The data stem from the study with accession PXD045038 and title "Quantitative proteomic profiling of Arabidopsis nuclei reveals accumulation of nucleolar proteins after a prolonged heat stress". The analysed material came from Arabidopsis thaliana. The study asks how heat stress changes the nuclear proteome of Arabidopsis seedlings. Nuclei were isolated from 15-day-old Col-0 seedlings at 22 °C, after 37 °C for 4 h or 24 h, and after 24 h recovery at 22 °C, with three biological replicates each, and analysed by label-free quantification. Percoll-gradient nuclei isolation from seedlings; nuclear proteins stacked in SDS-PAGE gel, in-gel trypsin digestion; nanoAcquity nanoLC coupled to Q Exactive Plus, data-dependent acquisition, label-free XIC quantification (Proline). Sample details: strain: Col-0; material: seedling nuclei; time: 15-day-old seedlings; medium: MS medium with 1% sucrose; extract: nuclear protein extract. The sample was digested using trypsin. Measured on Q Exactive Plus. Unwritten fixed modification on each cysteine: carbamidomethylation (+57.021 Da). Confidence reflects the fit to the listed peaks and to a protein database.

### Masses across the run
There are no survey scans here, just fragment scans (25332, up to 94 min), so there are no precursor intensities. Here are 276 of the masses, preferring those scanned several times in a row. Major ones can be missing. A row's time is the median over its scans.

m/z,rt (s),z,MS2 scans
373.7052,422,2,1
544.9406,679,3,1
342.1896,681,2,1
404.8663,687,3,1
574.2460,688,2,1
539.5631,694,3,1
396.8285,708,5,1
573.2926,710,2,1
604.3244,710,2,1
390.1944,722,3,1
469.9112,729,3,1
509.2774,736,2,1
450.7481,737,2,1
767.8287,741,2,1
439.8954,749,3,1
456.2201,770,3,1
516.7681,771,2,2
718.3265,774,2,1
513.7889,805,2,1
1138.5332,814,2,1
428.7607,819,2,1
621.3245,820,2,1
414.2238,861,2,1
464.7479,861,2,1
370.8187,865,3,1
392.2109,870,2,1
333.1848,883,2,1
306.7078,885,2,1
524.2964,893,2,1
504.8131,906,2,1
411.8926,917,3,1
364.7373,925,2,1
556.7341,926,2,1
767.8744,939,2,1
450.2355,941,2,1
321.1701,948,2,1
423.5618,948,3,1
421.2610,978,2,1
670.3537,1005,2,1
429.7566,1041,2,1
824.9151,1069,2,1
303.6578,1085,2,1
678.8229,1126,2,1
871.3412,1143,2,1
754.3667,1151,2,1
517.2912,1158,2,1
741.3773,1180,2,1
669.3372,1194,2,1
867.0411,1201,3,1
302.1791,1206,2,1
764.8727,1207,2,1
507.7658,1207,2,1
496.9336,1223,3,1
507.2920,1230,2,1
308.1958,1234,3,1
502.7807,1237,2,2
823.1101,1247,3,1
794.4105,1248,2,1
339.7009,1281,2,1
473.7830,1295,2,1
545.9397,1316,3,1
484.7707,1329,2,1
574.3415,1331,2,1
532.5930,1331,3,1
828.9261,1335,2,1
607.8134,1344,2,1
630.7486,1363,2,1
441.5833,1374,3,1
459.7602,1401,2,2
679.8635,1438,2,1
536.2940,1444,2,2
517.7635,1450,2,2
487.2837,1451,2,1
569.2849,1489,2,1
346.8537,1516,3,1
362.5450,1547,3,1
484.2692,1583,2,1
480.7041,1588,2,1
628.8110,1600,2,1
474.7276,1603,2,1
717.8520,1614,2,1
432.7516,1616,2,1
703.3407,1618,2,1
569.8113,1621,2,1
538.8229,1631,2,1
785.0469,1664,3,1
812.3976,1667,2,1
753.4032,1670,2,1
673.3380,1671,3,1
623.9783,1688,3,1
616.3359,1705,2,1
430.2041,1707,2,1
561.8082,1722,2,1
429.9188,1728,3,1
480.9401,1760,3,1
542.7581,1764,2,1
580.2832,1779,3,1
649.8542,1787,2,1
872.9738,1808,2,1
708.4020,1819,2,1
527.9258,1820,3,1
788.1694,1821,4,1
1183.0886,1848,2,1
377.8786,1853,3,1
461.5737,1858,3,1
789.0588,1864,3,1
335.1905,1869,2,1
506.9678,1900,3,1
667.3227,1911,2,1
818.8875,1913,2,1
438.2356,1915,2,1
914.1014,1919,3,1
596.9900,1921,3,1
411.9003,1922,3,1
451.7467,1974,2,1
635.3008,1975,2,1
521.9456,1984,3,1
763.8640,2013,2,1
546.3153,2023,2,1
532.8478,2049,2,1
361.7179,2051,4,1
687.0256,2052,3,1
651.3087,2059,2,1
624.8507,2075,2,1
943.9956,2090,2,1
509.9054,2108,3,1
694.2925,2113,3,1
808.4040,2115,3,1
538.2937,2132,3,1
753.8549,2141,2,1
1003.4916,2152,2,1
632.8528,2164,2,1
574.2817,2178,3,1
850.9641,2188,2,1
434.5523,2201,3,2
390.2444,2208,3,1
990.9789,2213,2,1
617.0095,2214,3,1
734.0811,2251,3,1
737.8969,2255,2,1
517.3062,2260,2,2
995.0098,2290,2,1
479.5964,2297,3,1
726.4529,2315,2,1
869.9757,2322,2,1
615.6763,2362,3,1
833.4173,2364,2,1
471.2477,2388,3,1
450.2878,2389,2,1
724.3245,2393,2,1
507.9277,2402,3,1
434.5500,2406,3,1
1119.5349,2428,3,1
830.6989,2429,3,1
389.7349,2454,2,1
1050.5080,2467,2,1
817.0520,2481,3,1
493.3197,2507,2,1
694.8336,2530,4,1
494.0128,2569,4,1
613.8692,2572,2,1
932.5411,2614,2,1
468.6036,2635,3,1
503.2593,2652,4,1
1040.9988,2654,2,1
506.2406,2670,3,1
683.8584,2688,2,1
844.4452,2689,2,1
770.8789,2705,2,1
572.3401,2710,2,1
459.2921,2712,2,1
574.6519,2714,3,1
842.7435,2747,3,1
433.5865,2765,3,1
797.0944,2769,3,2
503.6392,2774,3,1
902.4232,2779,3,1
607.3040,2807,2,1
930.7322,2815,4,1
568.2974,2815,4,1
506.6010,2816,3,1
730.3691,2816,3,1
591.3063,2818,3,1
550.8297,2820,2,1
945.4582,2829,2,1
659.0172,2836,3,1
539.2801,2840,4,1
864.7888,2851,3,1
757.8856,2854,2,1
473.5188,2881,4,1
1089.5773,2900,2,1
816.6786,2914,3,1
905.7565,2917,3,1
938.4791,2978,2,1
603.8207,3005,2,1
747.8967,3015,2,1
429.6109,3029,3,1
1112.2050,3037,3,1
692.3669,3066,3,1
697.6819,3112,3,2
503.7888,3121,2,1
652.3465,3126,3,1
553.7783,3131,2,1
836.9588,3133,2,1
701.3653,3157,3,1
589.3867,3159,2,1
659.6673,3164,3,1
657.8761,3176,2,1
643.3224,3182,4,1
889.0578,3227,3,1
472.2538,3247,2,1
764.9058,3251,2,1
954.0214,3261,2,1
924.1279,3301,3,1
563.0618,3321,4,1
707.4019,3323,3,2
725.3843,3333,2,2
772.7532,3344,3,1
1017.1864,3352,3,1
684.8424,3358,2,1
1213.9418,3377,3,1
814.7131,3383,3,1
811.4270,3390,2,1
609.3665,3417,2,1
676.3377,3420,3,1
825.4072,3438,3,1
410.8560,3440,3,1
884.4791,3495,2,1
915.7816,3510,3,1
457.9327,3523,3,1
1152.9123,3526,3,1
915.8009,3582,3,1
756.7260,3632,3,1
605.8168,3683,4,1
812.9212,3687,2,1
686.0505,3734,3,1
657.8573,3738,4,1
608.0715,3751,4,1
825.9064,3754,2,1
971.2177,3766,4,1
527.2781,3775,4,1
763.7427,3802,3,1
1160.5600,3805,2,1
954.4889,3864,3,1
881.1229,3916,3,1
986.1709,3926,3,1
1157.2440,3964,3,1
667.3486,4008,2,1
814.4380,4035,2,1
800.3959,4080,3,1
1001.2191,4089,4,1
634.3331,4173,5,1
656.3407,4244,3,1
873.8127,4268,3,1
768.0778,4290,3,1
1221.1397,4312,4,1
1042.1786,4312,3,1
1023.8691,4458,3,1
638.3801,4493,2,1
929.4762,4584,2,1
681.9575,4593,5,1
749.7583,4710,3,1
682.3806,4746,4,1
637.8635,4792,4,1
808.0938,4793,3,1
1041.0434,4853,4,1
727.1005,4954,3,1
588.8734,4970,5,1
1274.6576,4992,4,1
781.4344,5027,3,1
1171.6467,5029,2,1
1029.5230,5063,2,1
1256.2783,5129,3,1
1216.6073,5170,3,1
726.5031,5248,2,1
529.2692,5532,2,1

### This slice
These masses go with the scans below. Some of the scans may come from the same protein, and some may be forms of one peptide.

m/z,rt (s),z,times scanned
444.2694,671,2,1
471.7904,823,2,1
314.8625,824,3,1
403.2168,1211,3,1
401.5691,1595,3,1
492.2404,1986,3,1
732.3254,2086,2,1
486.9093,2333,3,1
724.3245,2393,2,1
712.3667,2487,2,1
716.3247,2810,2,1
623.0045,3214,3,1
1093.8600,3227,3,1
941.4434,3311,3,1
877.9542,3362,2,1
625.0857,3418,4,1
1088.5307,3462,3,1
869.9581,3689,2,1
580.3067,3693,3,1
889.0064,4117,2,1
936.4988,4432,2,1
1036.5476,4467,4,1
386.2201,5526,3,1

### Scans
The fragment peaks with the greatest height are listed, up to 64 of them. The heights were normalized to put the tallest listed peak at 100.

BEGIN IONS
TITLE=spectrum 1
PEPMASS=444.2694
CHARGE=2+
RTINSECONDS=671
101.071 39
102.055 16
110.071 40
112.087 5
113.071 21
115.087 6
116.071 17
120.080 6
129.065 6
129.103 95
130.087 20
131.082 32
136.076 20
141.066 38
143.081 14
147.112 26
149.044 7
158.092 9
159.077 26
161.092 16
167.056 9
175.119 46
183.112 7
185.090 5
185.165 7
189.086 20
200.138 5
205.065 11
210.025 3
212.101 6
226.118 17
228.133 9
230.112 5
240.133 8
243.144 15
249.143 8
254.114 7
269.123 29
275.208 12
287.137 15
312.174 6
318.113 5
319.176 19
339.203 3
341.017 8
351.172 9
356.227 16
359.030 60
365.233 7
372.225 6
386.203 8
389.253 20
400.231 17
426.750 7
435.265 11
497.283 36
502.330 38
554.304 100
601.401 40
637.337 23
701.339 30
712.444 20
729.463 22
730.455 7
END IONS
Proposed peptides:
1. GTQVINKK (confidence 99%)
Identified fragments:
  101.071 Imm-Q
  129.103 y1-H2O
  130.087 y1-NH3
  131.082 a2
  141.066 b2-H2O
  147.112 y1
  159.077 b2
  269.123 b3-H2O
  275.208 y2
  287.137 b3
  356.227 internal INK
  365.233 y6++
  372.225 y3-NH3
  386.203 b4
  389.253 y3
  435.265 precursor-H2O++
  502.330 y4
  601.401 y5
  712.444 y6-NH3
  729.463 y6

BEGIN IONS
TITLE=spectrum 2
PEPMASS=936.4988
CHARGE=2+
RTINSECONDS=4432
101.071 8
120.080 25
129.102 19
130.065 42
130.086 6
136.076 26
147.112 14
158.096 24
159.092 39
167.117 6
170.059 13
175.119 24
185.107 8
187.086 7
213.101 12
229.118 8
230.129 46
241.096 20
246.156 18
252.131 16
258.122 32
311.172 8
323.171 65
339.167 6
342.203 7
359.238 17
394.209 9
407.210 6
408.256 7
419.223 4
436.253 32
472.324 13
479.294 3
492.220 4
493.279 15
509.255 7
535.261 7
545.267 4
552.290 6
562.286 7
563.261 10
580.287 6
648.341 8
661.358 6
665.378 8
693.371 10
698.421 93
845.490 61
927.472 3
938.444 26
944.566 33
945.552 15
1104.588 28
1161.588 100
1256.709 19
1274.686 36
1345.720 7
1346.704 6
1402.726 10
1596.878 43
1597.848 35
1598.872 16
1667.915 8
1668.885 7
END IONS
Proposed peptides: not identified

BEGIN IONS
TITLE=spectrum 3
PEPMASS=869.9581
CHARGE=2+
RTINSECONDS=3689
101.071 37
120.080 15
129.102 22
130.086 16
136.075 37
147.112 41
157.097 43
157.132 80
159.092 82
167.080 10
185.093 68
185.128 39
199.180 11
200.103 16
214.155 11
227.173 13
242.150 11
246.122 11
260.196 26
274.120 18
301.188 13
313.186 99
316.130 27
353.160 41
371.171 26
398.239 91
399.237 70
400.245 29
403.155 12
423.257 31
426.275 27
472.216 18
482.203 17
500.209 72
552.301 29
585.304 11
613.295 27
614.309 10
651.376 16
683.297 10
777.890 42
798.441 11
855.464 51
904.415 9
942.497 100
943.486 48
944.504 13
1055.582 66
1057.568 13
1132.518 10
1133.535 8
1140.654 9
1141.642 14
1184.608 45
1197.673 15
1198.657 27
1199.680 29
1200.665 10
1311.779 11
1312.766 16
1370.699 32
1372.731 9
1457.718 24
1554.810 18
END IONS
Proposed peptides:
1. AIPSWELSGFVEYIK (confidence 99%)
Identified fragments:
  120.080 Imm-F
  129.102 y1-H2O
  130.086 y1-NH3
  136.075 Imm-Y
  147.112 y1
  157.097 internal PS-CO
  157.132 a2
  159.092 Imm-W
  167.080 internal PS-H2O
  185.093 internal PS
  185.128 b2
  246.122 internal SW-CO
  260.196 y2
  274.120 internal SW
  316.130 internal WE
  353.160 internal PSW-H2O
  371.171 internal PSW
  423.257 y3
  500.209 internal PSWE
  552.301 y4
  613.295 internal PSWEL
  651.376 y5
  777.890 y13++
  798.441 y6
  855.464 y7
  942.497 y8
  1055.582 y9
  1184.608 y10
  1370.699 y11
  1457.718 y12
  1554.810 y13

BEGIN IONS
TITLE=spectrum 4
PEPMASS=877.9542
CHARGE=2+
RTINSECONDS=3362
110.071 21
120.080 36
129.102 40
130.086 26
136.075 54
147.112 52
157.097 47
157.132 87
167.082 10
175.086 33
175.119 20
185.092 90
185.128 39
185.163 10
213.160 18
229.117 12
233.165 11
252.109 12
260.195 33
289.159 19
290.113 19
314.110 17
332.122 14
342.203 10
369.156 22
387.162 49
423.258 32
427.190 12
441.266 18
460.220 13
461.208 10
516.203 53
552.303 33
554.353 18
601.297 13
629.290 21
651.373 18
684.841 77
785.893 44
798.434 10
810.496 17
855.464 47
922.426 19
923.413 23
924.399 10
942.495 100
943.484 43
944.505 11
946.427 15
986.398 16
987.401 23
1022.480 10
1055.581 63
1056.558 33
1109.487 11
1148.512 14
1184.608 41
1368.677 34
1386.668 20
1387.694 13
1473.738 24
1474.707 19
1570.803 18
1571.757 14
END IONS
Against scan 3, the neutral mass is about 15.99 Da heavier. Shared peaks include that scan's y3, y4, y5, y6, y7, y8, y9 and y10. Moved by the same mass, divided by the ion's charge: scan 3's y11 to 1386.668, y12 to 1473.738, y13 to 1570.803, y13++ to 785.893.
Proposed peptides:
1. AIPSW(+15.99)ELSGFVEYIK (confidence 85%)
Identified fragments:
  120.080 Imm-F
  129.102 y1-H2O
  130.086 y1-NH3
  136.075 Imm-Y
  147.112 y1
  157.097 internal PS-CO
  157.132 a2
  167.082 internal PS-H2O
  185.092 internal PS
  185.128 b2
  229.117 internal VE
  260.195 y2
  290.113 internal SW(+15.99)
  332.122 internal W(+15.99)E
  423.258 y3
  552.303 y4
  629.290 internal PSW(+15.99)EL
  651.373 y5
  684.841 y11-H2O++
  785.893 y13++
  798.434 y6
  855.464 y7
  942.495 y8
  1055.581 y9
  1184.608 y10
  1368.677 y11-H2O
  1386.668 y11
  1473.738 y12
  1570.803 y13

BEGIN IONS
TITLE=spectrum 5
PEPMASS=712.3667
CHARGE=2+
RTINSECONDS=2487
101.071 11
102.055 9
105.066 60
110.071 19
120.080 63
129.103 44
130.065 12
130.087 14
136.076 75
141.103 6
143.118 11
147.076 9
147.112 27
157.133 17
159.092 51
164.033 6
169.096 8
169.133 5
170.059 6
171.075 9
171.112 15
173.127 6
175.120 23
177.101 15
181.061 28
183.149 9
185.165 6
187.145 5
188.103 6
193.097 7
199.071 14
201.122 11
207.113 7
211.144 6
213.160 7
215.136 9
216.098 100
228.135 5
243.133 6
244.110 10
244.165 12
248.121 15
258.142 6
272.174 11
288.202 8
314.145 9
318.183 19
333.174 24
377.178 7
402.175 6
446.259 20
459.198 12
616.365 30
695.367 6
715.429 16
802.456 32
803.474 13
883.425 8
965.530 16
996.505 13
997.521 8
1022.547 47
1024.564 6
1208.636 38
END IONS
Proposed peptides:
1. SQWGYSVGLLGEK (confidence 99%)
Identified fragments:
  101.071 Imm-Q
  102.055 Imm-E
  129.103 y1-H2O
  130.087 y1-NH3
  136.076 Imm-Y
  143.118 internal GL-CO
  147.112 y1
  159.092 Imm-W
  171.112 internal GL
  188.103 a2
  199.071 b2-NH3
  216.098 b2
  258.142 y2-H2O
  333.174 y3
  402.175 b3
  446.259 y4
  459.198 b4
  616.365 y6
  715.429 y7
  802.456 y8
  965.530 y9
  1022.547 y10
  1208.636 y11

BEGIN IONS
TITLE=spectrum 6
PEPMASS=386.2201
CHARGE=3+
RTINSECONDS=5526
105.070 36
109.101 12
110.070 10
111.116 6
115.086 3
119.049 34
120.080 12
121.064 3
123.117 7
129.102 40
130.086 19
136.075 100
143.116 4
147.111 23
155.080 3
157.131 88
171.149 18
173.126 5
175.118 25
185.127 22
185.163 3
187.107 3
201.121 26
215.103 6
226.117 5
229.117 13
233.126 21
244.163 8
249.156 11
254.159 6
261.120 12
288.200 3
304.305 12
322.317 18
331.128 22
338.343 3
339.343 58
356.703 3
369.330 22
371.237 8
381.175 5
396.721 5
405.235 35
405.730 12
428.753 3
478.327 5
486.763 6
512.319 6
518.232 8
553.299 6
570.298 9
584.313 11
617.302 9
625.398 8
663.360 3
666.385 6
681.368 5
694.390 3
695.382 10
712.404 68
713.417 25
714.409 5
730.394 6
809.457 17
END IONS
Proposed peptides:
1. ALYPPRPTNK (confidence 90%)
Identified fragments:
  129.102 y1-H2O
  130.086 y1-NH3
  136.075 Imm-Y
  147.111 y1
  157.131 a2
  185.127 b2
  233.126 internal YP-CO
  254.159 internal PR
  261.120 internal YP
  356.703 y6++
  396.721 y7-NH3++
  405.235 y7++
  486.763 y8++
  681.368 b6-NH3
  694.390 y6-H2O
  695.382 y6-NH3
  712.404 y6
  809.457 y7

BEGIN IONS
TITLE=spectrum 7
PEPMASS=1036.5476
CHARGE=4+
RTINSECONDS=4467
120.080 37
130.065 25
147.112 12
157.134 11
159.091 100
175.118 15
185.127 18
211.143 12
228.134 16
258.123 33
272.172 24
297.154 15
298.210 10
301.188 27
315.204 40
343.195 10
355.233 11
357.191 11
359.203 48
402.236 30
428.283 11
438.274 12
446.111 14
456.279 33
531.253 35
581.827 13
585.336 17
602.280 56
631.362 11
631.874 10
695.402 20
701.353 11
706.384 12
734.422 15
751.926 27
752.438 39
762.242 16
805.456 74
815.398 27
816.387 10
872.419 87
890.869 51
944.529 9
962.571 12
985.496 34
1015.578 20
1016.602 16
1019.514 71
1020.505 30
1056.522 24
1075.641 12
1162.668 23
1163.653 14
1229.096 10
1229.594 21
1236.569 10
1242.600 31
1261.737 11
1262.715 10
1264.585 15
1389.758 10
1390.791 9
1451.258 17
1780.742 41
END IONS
Proposed peptides:
1. VVIEHGAVPIFVQLLASQSDDVREQAVWALGNVAGDSPR (confidence 99%)
Identified fragments:
  120.080 Imm-F
  157.134 internal LA-CO
  159.091 Imm-W
  175.118 y1
  185.127 internal LA
  211.143 internal PI
  228.134 internal VQ
  258.123 internal WA
  272.172 y2
  298.210 internal LLA
  355.233 internal QLL
  357.191 internal AVW
  359.203 y3
  531.253 y5
  581.827 b11++
  585.336 internal PIFVQ
  602.280 y6
  631.362 b12++
  695.402 b13++
  701.353 y7
  706.384 b7
  751.926 b14++
  805.456 b8
  815.398 y8
  872.419 y9
  985.496 y10
  1015.578 b10
  1020.505 y19++
  1056.522 y11
  1162.668 b11
  1229.096 y23++
  1229.594 y23++ isotope
  1242.600 y12
  1261.737 b12
  1264.585 y24++
  1389.758 b13
  1451.258 b27++

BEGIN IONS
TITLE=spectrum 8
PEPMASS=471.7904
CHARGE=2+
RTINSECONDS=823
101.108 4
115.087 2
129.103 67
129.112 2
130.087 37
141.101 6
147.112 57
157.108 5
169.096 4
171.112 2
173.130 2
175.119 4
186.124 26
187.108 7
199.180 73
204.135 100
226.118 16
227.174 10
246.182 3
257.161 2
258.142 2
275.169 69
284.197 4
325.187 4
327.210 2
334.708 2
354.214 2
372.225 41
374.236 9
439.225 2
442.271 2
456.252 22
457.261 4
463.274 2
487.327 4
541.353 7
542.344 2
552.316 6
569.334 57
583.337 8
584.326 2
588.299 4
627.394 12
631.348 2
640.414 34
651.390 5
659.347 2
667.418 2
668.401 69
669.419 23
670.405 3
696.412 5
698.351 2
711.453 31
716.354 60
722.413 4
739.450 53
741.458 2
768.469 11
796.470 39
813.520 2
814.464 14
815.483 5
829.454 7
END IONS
Proposed peptides:
1. RAVELVAGK (confidence 99%)
Identified fragments:
  101.108 Imm-K
  129.103 y1-H2O
  129.112 a1
  130.087 y1-NH3
  147.112 y1
  171.112 internal AV
  186.124 y2-H2O
  187.108 y2-NH3
  204.135 y2
  257.161 y3-H2O
  258.142 y3-NH3
  275.169 y3
  327.210 b3
  334.708 b6++
  374.236 y4
  439.225 b4-NH3
  456.252 b4
  463.274 precursor-NH3++
  487.327 y5
  552.316 b5-NH3
  569.334 b5
  640.414 a6
  651.390 b6-NH3
  668.401 b6
  722.413 b7-NH3
  739.450 b7
  768.469 y8-H2O
  796.470 b8
Probably mixed in: LIGATDPQK/2 at m/z 471.77, with b2 227.174, b3 284.197, y3 372.225, y5 588.299, y7 716.354

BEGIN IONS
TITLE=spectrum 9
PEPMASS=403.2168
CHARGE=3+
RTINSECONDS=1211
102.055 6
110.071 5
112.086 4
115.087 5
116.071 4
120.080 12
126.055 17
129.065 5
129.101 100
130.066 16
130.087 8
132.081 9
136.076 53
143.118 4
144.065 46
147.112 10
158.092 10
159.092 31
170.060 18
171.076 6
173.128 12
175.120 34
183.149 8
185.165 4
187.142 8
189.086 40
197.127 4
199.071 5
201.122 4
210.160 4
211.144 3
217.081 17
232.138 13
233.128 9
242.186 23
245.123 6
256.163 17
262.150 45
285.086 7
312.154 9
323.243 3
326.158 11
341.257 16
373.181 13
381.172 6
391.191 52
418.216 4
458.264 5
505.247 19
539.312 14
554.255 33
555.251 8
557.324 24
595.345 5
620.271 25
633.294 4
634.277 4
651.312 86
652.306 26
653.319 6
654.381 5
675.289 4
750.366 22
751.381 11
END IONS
Proposed peptides:
1. DTLKVPYESR (confidence 99%)
Identified fragments:
  102.055 Imm-E
  112.086 Imm-R-NH3
  136.076 Imm-Y
  158.092 y1-NH3
  175.120 y1
  189.086 a2
  197.127 internal VP
  199.071 b2-H2O
  217.081 b2
  242.186 internal LK
  245.123 y2-NH3
  262.150 y2
  312.154 b3-H2O
  326.158 y5++
  373.181 y3-H2O
  391.191 y3
  458.264 b4
  539.312 b5-H2O
  554.255 y4
  557.324 b5
  633.294 y5-H2O
  634.277 y5-NH3
  651.312 y5
  654.381 b6
  750.366 y6

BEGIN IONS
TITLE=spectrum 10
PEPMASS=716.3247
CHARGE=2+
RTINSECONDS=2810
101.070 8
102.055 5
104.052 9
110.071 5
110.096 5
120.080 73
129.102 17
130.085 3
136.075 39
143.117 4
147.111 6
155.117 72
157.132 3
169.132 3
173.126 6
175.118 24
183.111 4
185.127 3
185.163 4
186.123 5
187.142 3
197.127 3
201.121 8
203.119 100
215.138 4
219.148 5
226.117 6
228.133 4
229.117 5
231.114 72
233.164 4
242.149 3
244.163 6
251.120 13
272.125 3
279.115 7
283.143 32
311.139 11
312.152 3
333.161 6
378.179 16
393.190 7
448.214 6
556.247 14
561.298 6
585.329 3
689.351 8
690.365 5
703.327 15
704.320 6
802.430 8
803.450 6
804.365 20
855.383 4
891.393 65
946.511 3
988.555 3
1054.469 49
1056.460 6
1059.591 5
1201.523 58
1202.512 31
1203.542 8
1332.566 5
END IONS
Proposed peptides:
1. VMFYSTFYSMR (confidence 95%)
2. VMFYSTFYAM(+15.99)R (confidence 5%)
Identified fragments for the leading candidate:
  104.052 Imm-M
  120.080 Imm-F
  136.075 Imm-Y
  175.118 y1
  203.119 a2
  231.114 b2
  251.120 internal MF-CO
  279.115 internal MF
  283.143 internal FY-CO
  311.139 internal FY
  378.179 b3
  393.190 y3
  556.247 y4
  703.327 y5
  804.365 y6
  891.393 y7
  1054.469 y8
  1201.523 y9
  1332.566 y10

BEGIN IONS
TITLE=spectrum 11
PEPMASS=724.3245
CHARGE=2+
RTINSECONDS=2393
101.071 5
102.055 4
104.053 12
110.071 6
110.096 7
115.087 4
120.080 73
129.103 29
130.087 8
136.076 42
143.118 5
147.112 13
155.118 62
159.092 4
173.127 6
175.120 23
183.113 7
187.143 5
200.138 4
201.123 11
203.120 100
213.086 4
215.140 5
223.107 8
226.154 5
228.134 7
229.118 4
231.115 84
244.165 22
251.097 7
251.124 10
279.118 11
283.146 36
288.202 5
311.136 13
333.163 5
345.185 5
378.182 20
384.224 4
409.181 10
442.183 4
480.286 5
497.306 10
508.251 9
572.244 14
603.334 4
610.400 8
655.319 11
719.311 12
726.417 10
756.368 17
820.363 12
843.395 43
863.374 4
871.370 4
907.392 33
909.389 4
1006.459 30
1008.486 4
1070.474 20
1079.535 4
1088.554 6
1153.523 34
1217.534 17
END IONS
Against scan 10, this peptide measures about 16.00 Da heavier. The peaks in common include that scan's b2, b3 and y1. Moved by the same mass: that scan's y3 to 409.181, y4 to 572.244, y5 to 719.311, y6 to 820.363, y7 to 907.392.
Proposed peptides:
1. VMFYSTFYSM(+15.99)R (confidence 99%)
Identified fragments:
  104.053 Imm-M
  120.080 Imm-F
  136.076 Imm-Y
  175.120 y1
  203.120 a2
  231.115 b2
  311.136 internal FY
  345.185 y3-CH4SO
  378.182 b3
  409.181 y3
  508.251 y4-CH4SO
  572.244 y4
  655.319 y5-CH4SO
  719.311 y5
  756.368 y6-CH4SO
  820.363 y6
  843.395 y7-CH4SO
  907.392 y7
  1006.459 y8-CH4SO
  1070.474 y8
  1153.523 y9-CH4SO
  1217.534 y9

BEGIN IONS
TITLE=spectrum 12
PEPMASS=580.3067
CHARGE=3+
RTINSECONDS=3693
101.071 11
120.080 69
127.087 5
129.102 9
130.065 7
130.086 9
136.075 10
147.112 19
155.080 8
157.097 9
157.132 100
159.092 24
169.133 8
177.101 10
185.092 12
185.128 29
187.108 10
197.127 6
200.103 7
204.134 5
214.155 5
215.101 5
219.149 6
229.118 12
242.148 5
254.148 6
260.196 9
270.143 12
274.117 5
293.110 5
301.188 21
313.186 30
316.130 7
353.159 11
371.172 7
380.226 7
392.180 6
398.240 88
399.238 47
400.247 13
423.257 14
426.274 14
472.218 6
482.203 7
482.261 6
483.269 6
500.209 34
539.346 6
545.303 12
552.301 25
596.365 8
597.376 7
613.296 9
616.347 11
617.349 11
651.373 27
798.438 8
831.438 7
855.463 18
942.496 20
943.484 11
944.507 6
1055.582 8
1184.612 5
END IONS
Same neutral mass as scan 3, in a different charge state and at about the same time. The peaks in common include that scan's y3, y4, y5, y6, y7, y8, y9 and y10.
Proposed peptides:
1. AIPSWELSGFVEYIK (confidence 99%)
Identified fragments:
  120.080 Imm-F
  129.102 y1-H2O
  130.086 y1-NH3
  136.075 Imm-Y
  147.112 y1
  157.097 internal PS-CO
  157.132 a2
  159.092 Imm-W
  185.092 internal PS
  185.128 b2
  229.118 internal VE
  260.196 y2
  274.117 internal SW
  293.110 internal EY
  316.130 internal WE
  353.159 internal PSW-H2O
  371.172 internal PSW
  392.180 internal VEY
  423.257 y3
  500.209 internal PSWE
  552.301 y4
  613.296 internal PSWEL
  651.373 y5
  798.438 y6
  855.463 y7
  942.496 y8
  1055.582 y9
  1184.612 y10
Probably mixed in: IAQIIGPVLDVAFPPGK/3 at m/z 579.01, with y2 204.134, y3 301.188, b3 313.186, y4 398.240, y6 616.347

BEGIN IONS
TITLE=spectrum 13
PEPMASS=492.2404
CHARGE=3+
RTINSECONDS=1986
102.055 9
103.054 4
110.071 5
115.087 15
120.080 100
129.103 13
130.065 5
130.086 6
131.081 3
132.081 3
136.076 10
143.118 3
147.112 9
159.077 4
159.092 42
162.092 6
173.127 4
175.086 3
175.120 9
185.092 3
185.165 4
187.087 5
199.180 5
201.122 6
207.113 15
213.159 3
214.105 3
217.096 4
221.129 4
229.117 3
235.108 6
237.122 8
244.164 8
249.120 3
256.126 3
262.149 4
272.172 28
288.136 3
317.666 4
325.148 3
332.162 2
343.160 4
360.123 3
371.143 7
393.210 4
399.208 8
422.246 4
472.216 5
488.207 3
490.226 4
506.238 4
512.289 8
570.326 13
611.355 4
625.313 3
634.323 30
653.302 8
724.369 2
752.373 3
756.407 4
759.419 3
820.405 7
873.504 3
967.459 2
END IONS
Proposed peptides:
1. FSATTFWPDM(+15.99)KK (confidence 99%)
Identified fragments:
  120.080 Imm-F
  129.103 y1-H2O
  130.086 y1-NH3
  131.081 internal SA-CO
  147.112 y1
  159.077 internal SA
  159.092 Imm-W
  207.113 a2
  217.096 b2-H2O
  235.108 b2
  288.136 b3-H2O
  317.666 y5++
  360.123 internal PDM(+15.99)
  422.246 y3
  490.226 b5-H2O
  570.326 y5-CH4SO
  634.323 y5
  756.407 y6-CH4SO
  820.405 y6

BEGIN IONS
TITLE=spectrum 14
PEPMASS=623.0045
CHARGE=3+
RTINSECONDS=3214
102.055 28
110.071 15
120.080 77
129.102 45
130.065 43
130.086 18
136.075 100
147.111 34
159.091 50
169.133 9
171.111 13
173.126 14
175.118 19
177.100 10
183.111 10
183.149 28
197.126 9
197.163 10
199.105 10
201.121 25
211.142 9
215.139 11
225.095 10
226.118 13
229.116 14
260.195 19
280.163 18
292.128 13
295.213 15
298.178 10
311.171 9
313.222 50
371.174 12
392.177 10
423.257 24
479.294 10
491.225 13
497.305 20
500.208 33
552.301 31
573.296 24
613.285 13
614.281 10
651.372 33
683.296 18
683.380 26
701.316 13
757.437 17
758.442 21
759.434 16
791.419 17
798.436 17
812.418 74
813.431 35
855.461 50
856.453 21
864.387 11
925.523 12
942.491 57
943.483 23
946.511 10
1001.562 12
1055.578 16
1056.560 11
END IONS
Against scan 3, this peptide measures about 128.09 Da heavier. The peaks in common include scan 3's y2, y3, y4, y5, y6, y7, y8 and y9. Moved by the same mass: that scan's b2 to 313.222 (b3 here).
Proposed peptides:
1. KAIPSWELSGFVEYIK (confidence 99%)
Identified fragments:
  102.055 Imm-E
  120.080 Imm-F
  129.102 y1-H2O
  130.086 y1-NH3
  136.075 Imm-Y
  147.111 y1
  159.091 Imm-W
  173.126 internal LS-CO
  183.111 b2-NH3
  183.149 internal IP-CO
  197.126 b4-NH3++
  201.121 internal LS
  211.142 internal IP
  229.116 internal VE
  260.195 y2
  292.128 internal SGF
  295.213 b3-H2O
  313.222 b3
  392.177 internal VEY
  423.257 y3
  479.294 b5-H2O
  497.305 b5
  500.208 internal PSWE
  552.301 y4
  651.372 y5
  683.380 b6
  798.436 y6
  812.418 b7
  855.461 y7
  925.523 b8
  942.491 y8
  1055.578 y9

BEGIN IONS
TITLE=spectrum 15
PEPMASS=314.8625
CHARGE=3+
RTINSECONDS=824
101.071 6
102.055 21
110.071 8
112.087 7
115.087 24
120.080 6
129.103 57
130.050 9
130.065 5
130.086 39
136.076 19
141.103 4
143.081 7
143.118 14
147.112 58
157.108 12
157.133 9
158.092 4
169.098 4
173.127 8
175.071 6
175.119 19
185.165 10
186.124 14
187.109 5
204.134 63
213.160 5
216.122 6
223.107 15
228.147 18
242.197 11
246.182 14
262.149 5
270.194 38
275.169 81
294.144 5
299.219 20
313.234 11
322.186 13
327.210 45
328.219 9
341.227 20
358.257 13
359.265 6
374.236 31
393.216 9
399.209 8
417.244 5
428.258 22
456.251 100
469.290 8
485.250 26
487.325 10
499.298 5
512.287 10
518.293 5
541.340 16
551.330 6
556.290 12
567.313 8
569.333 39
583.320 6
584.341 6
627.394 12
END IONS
The same neutral mass as scan 8, in a different charge state and at about the same time. The peaks in common include that scan's b3, b4, b5, y1, y2, y3, y4 and y5.
Proposed peptides:
1. RAVELVAGK (confidence 99%)
Identified fragments:
  102.055 Imm-E
  112.087 Imm-R-NH3
  129.103 y1-H2O
  130.086 y1-NH3
  147.112 y1
  185.165 internal LV-CO
  186.124 y2-H2O
  187.109 y2-NH3
  204.134 y2
  213.160 internal LV
  228.147 b2
  275.169 y3
  299.219 a3
  327.210 b3
  374.236 y4
  428.258 a4
  456.251 b4
  487.325 y5
  541.340 a5
  551.330 b5-H2O
  569.333 b5

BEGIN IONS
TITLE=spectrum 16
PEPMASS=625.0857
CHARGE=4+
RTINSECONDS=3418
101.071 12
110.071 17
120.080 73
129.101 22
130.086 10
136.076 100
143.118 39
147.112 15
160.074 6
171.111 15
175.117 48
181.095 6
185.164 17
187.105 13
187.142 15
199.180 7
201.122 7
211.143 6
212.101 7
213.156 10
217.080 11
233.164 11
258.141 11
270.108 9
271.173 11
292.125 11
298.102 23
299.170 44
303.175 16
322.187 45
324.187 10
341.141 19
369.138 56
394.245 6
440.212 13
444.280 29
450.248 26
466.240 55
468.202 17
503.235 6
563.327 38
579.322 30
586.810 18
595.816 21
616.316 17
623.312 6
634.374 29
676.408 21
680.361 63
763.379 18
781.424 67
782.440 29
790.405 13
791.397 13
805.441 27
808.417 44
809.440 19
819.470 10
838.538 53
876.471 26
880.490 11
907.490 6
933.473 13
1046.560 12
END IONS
Proposed peptides:
1. IHDHLFIGLSGLATDVQTLYQR (confidence 99%)
Identified fragments:
  101.071 Imm-Q
  110.071 Imm-H
  120.080 Imm-F
  136.076 Imm-Y
  143.118 internal IG-CO
  171.111 internal IG
  175.117 y1
  201.122 internal LS
  217.080 internal TD
  258.141 internal GLS
  292.125 internal YQ
  303.175 y2
  466.240 y3
  503.235 b4
  579.322 y4
  586.810 b11-H2O++
  595.816 b11++
  616.316 b5
  680.361 y5
  763.379 b6
  790.405 y6-H2O
  791.397 y6-NH3
  808.417 y6
  876.471 b7
  907.490 y7
  933.473 b8
  1046.560 b9

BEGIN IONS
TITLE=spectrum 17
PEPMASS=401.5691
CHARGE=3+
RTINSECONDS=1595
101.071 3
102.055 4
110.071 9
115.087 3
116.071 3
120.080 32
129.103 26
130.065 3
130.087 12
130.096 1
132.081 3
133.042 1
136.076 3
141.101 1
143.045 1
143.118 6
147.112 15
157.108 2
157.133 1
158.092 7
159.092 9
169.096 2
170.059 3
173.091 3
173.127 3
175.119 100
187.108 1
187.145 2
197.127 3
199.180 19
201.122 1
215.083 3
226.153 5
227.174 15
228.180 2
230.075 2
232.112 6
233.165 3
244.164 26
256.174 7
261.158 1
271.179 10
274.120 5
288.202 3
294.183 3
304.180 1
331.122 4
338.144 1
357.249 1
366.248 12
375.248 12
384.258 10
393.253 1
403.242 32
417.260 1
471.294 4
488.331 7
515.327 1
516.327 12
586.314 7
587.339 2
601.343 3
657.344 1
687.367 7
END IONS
Proposed peptides:
1. RVFITDNLPK (confidence 99%)
Identified fragments:
  120.080 b2-NH3++
  129.103 y1-H2O
  130.087 y1-NH3
  147.112 y1
  226.153 y2-H2O
  228.180 a2
  244.164 y2
  256.174 b2
  331.122 internal TDN
  357.249 y3
  375.248 a3
  403.242 b3
  471.294 y4
  488.331 a4
  516.327 b4
  586.314 y5
  687.367 y6

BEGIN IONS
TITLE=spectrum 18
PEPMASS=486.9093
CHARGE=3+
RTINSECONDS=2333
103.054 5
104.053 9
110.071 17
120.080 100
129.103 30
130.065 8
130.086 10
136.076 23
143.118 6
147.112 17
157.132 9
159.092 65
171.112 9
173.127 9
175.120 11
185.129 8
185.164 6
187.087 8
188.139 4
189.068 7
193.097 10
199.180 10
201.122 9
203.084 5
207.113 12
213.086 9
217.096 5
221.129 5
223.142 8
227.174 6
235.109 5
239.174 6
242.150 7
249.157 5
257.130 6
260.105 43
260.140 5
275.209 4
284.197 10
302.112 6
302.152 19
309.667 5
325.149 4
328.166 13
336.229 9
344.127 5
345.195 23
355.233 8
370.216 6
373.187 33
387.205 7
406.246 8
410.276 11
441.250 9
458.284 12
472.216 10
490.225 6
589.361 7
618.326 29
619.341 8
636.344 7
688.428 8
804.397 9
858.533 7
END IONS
Compared with scan 13, this peptide measures about 15.99 Da lighter. The peaks in common include that scan's b2 and y1. Shifted by that mass, divided by the ion's charge: that scan's y3 to 406.246, y5 to 618.326, y5++ to 309.667, y6 to 804.397.
Proposed peptides:
1. FSATTFWPDMKK (confidence 99%)
Identified fragments:
  104.053 Imm-M
  120.080 Imm-F
  129.103 y1-H2O
  130.086 y1-NH3
  147.112 y1
  159.092 Imm-W
  207.113 a2
  217.096 b2-H2O
  235.109 b2
  275.209 y2
  309.667 y5++
  344.127 internal PDM
  406.246 y3
  490.225 b5-H2O
  618.326 y5
  804.397 y6

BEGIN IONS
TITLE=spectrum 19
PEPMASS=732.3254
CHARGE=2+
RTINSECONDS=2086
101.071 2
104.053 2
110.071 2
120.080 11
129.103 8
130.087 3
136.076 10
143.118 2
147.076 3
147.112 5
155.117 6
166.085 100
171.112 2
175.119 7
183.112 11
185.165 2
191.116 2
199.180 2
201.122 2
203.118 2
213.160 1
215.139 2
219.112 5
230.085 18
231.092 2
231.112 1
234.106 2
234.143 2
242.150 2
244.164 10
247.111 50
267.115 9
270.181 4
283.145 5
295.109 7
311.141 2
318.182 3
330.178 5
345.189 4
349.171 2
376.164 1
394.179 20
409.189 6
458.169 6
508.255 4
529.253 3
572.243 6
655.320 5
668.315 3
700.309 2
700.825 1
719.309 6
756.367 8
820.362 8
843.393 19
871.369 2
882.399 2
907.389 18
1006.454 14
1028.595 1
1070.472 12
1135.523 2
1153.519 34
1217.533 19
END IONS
Against scan 11, the neutral mass is about 16.00 Da heavier. Recurring here: that scan's y1, y3, y4, y5, y6, y7, y8 and y9. Shifted by that mass: that scan's b2 to 247.111, b3 to 394.179.
Proposed peptides:
1. VM(+15.99)FYSTFYSM(+15.99)R (confidence 99%)
Identified fragments:
  104.053 Imm-M
  120.080 Imm-F
  136.076 Imm-Y
  175.119 y1
  183.112 b2-CH4SO
  219.112 a2
  247.111 b2
  330.178 b3-CH4SO
  345.189 y3-CH4SO
  376.164 b3-H2O
  394.179 b3
  409.189 y3
  508.255 y4-CH4SO
  572.243 y4
  655.320 y5-CH4SO
  719.309 y5
  756.367 y6-CH4SO
  820.362 y6
  907.389 y7
  1070.472 y8
  1217.533 y9

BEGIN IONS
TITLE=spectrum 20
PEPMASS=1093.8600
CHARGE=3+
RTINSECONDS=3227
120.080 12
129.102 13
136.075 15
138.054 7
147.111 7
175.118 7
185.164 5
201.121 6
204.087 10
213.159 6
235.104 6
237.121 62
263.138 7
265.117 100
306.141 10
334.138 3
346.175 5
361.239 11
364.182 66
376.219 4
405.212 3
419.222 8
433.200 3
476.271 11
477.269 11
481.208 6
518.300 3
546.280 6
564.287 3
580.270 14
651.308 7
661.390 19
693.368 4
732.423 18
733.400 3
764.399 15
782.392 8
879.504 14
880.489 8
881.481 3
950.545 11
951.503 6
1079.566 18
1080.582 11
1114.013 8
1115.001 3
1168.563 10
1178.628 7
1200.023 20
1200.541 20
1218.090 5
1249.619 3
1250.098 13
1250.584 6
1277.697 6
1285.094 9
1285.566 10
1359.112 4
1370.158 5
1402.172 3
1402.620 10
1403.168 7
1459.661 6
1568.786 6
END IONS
Proposed peptides:
1. TYVLSFAVGDANNACQGSM(+15.99)VVEAFAGKDTLK (confidence 99%)
Identified fragments:
  120.080 Imm-F
  129.102 y1-H2O
  136.075 Imm-Y
  147.111 y1
  185.164 internal VL-CO
  201.121 internal LS
  213.159 internal VL
  235.104 internal SF
  237.121 a2
  263.138 internal YV
  265.117 b2
  306.141 internal SFA
  346.175 b3-H2O
  361.239 y3
  364.182 b3
  376.219 internal YVL
  405.212 internal SFAV
  476.271 y4
  477.269 b4
  546.280 b5-H2O
  661.390 y6
  693.368 b6-H2O
  732.423 y7
  764.399 b7-H2O
  782.392 b7
  879.504 y8
  881.481 b8
  950.545 y9
  1079.566 y10
  1114.013 y21++
  1178.628 y11
  1200.023 y23++
  1277.697 y12
  1285.094 y25++
  1402.172 y27++
  1402.620 b27++
  1568.786 y15

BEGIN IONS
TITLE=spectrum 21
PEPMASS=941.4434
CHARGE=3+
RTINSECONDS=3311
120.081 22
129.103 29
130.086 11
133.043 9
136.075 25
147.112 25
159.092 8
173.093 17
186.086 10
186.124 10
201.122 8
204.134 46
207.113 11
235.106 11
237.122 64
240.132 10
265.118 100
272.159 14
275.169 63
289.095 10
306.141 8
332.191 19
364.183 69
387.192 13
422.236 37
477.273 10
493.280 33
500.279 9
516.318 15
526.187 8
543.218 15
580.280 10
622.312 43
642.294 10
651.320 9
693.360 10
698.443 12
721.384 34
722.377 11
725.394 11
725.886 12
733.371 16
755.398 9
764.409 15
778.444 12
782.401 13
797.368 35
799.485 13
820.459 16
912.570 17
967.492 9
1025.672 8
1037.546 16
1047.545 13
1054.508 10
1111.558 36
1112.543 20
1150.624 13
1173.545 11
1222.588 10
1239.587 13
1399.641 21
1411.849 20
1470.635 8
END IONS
Against scan 20, this peptide measures about 457.25 Da lighter. Recurring here: that scan's b2, b3, b4, b7 and y1. Shifted by that mass: that scan's y6 to 204.134 (y2 here), y7 to 275.169 (y3 here), y10 to 622.312 (y6 here), y11 to 721.384 (y7 here), y12 to 820.459 (y8 here).
Proposed peptides:
1. TYVLSFAVGDANNACQGSM(+15.99)VVEAFAGK (confidence 99%)
Identified fragments:
  120.081 Imm-F
  129.103 y1-H2O
  130.086 y1-NH3
  133.043 Imm-C(cam)
  136.075 Imm-Y
  147.112 y1
  186.086 internal AN
  186.124 y2-H2O
  201.122 internal LS
  204.134 y2
  207.113 internal SF-CO
  235.106 internal SF
  237.122 a2
  265.118 b2
  275.169 y3
  289.095 internal CQ
  306.141 internal SFA
  364.183 b3
  422.236 y4
  477.273 b4
  493.280 y5
  622.312 y6
  693.360 b6-H2O
  721.384 y7
  764.409 b7-H2O
  782.401 b7
  820.459 y8
  967.492 y9
  1047.545 y11-CH4SO
  1054.508 y10
  1111.558 y11
  1173.545 y23++
  1222.588 y12-NH3
  1239.587 y12
  1399.641 y13

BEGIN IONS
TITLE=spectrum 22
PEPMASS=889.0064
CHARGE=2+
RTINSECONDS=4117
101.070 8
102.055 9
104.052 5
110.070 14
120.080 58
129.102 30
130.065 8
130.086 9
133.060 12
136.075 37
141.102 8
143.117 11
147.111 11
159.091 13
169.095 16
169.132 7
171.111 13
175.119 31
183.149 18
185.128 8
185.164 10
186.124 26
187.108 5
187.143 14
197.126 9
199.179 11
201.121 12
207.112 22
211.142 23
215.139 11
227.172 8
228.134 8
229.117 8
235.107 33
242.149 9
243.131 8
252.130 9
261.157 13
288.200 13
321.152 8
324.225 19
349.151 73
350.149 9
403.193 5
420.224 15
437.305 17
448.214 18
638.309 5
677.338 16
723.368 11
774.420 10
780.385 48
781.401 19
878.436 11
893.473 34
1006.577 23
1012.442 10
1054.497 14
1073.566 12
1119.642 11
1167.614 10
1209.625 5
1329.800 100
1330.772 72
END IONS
Proposed peptides:
1. SFNVPLLLLGGGGYTIR (confidence 99%)
Identified fragments:
  120.080 Imm-F
  136.075 Imm-Y
  143.117 internal LG-CO
  169.132 internal VP-CO
  171.111 internal LG
  175.119 y1
  183.149 internal PL-CO
  187.143 internal TI-CO
  197.126 internal VP
  199.179 internal LL-CO
  207.112 a2
  211.142 internal PL
  215.139 internal TI
  227.172 internal LL
  228.134 internal LGG
  235.107 b2
  288.200 y2
  321.152 a3
  324.225 internal PLL
  349.151 b3
  437.305 internal PLLL
  448.214 b4
  723.368 y7
  780.385 y8
  893.473 y9
  1006.577 y10
  1119.642 y11
  1329.800 y13

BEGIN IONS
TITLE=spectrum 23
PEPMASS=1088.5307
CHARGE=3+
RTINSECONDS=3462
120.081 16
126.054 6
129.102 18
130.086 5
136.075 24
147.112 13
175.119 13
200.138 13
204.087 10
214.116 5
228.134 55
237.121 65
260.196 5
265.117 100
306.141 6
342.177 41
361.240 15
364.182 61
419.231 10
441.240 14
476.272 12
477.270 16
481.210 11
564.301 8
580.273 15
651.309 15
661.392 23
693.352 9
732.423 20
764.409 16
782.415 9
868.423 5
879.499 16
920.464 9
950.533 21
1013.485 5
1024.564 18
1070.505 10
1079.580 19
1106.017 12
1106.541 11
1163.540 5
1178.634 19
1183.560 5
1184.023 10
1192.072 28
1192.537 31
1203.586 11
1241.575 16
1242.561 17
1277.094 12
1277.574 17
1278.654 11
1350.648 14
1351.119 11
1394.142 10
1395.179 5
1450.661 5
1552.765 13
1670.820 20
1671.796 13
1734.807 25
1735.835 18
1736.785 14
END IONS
Against scan 20, the neutral mass is about 15.99 Da lighter. Shared peaks include that scan's y3, y4, y6, y7, y8, y9, y10 and y11. Shifted by that mass, divided by the ion's charge: that scan's y21++ to 1106.017, y25++ to 1277.094.
Proposed peptides:
1. TYVLSFAVGDANNACQGSMVVEAFAGKDTLK (confidence 99%)
Identified fragments:
  120.081 Imm-F
  129.102 y1-H2O
  130.086 y1-NH3
  136.075 Imm-Y
  147.112 y1
  228.134 internal AVG
  237.121 a2
  260.196 y2
  265.117 b2
  306.141 internal SFA
  361.240 y3
  364.182 b3
  419.231 internal LSFA
  476.272 y4
  477.270 b4
  564.301 b5
  661.392 y6
  693.352 b6-H2O
  732.423 y7
  764.409 b7-H2O
  782.415 b7
  879.499 y8
  950.533 y9
  1013.485 y19++
  1070.505 y20++
  1079.580 y10
  1106.017 y21++
  1106.541 b11-H2O
  1163.540 y22++
  1178.634 y11
  1183.560 y23-NH3++
  1192.072 y23++
  1241.575 y24++
  1277.094 y25++
  1350.648 y26++
  1394.142 y27++

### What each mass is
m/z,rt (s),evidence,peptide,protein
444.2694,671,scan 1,GTQVINKK,At5g11420
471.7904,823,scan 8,RAVELVAGK,At5g11420 (or a close relative)
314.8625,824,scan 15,RAVELVAGK,At5g11420 (or a close relative)
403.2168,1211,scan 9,DTLKVPYESR,At5g11420
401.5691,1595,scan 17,RVFITDNLPK,AAE3
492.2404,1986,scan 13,FSATTFWPDM(+15.99)KK,AAE3
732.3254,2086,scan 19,VM(+15.99)FYSTFYSM(+15.99)R,At5g11420
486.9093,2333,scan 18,FSATTFWPDMKK,AAE3
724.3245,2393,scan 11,VMFYSTFYSM(+15.99)R,At5g11420
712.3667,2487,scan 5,SQWGYSVGLLGEK,BGAL6
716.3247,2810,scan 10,VMFYSTFYSMR,At5g11420
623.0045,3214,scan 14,KAIPSWELSGFVEYIK,At5g11420
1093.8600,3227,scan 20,TYVLSFAVGDANNACQGSM(+15.99)VVEAFAGKDTLK,At5g11420
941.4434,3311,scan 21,TYVLSFAVGDANNACQGSM(+15.99)VVEAFAGK,At5g11420
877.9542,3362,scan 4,AIPSW(+15.99)ELSGFVEYIK,At5g11420
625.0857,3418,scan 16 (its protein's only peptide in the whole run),IHDHLFIGLSGLATDVQTLYQR,PBC2 (rests on one peptide)
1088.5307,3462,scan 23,TYVLSFAVGDANNACQGSMVVEAFAGKDTLK,At5g11420
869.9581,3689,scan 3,AIPSWELSGFVEYIK,At5g11420
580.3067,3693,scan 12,AIPSWELSGFVEYIK,At5g11420
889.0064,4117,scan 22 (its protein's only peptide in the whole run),SFNVPLLLLGGGGYTIR,HDA19 (rests on one peptide)
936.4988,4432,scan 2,no label,-
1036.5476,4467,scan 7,VVIEHGAVPIFVQLLASQSDDVREQAVWALGNVAGDSPR,IMPA2
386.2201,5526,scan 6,ALYPPRPTNK,At5g11420

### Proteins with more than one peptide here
- Scans 1, 3, 4, 6, 8, 9, 10, 11, 12, 14, 15, 19, 20, 21 and 23: 9 peptides of BIIDXI-like protein At5g11420 (At5g11420, Q9LYE7). These scans cover residues 44-66, 183-192, 253-261, 276-312 and 333-343 of its 366 residues. 1 of the peptides could also come from a close relative.
- Scans 13, 17 and 18: 2 peptides of Oxalate--CoA ligase (AAE3, Q9SMT7). These scans cover residues 240-251 and 486-495 of its 514 residues.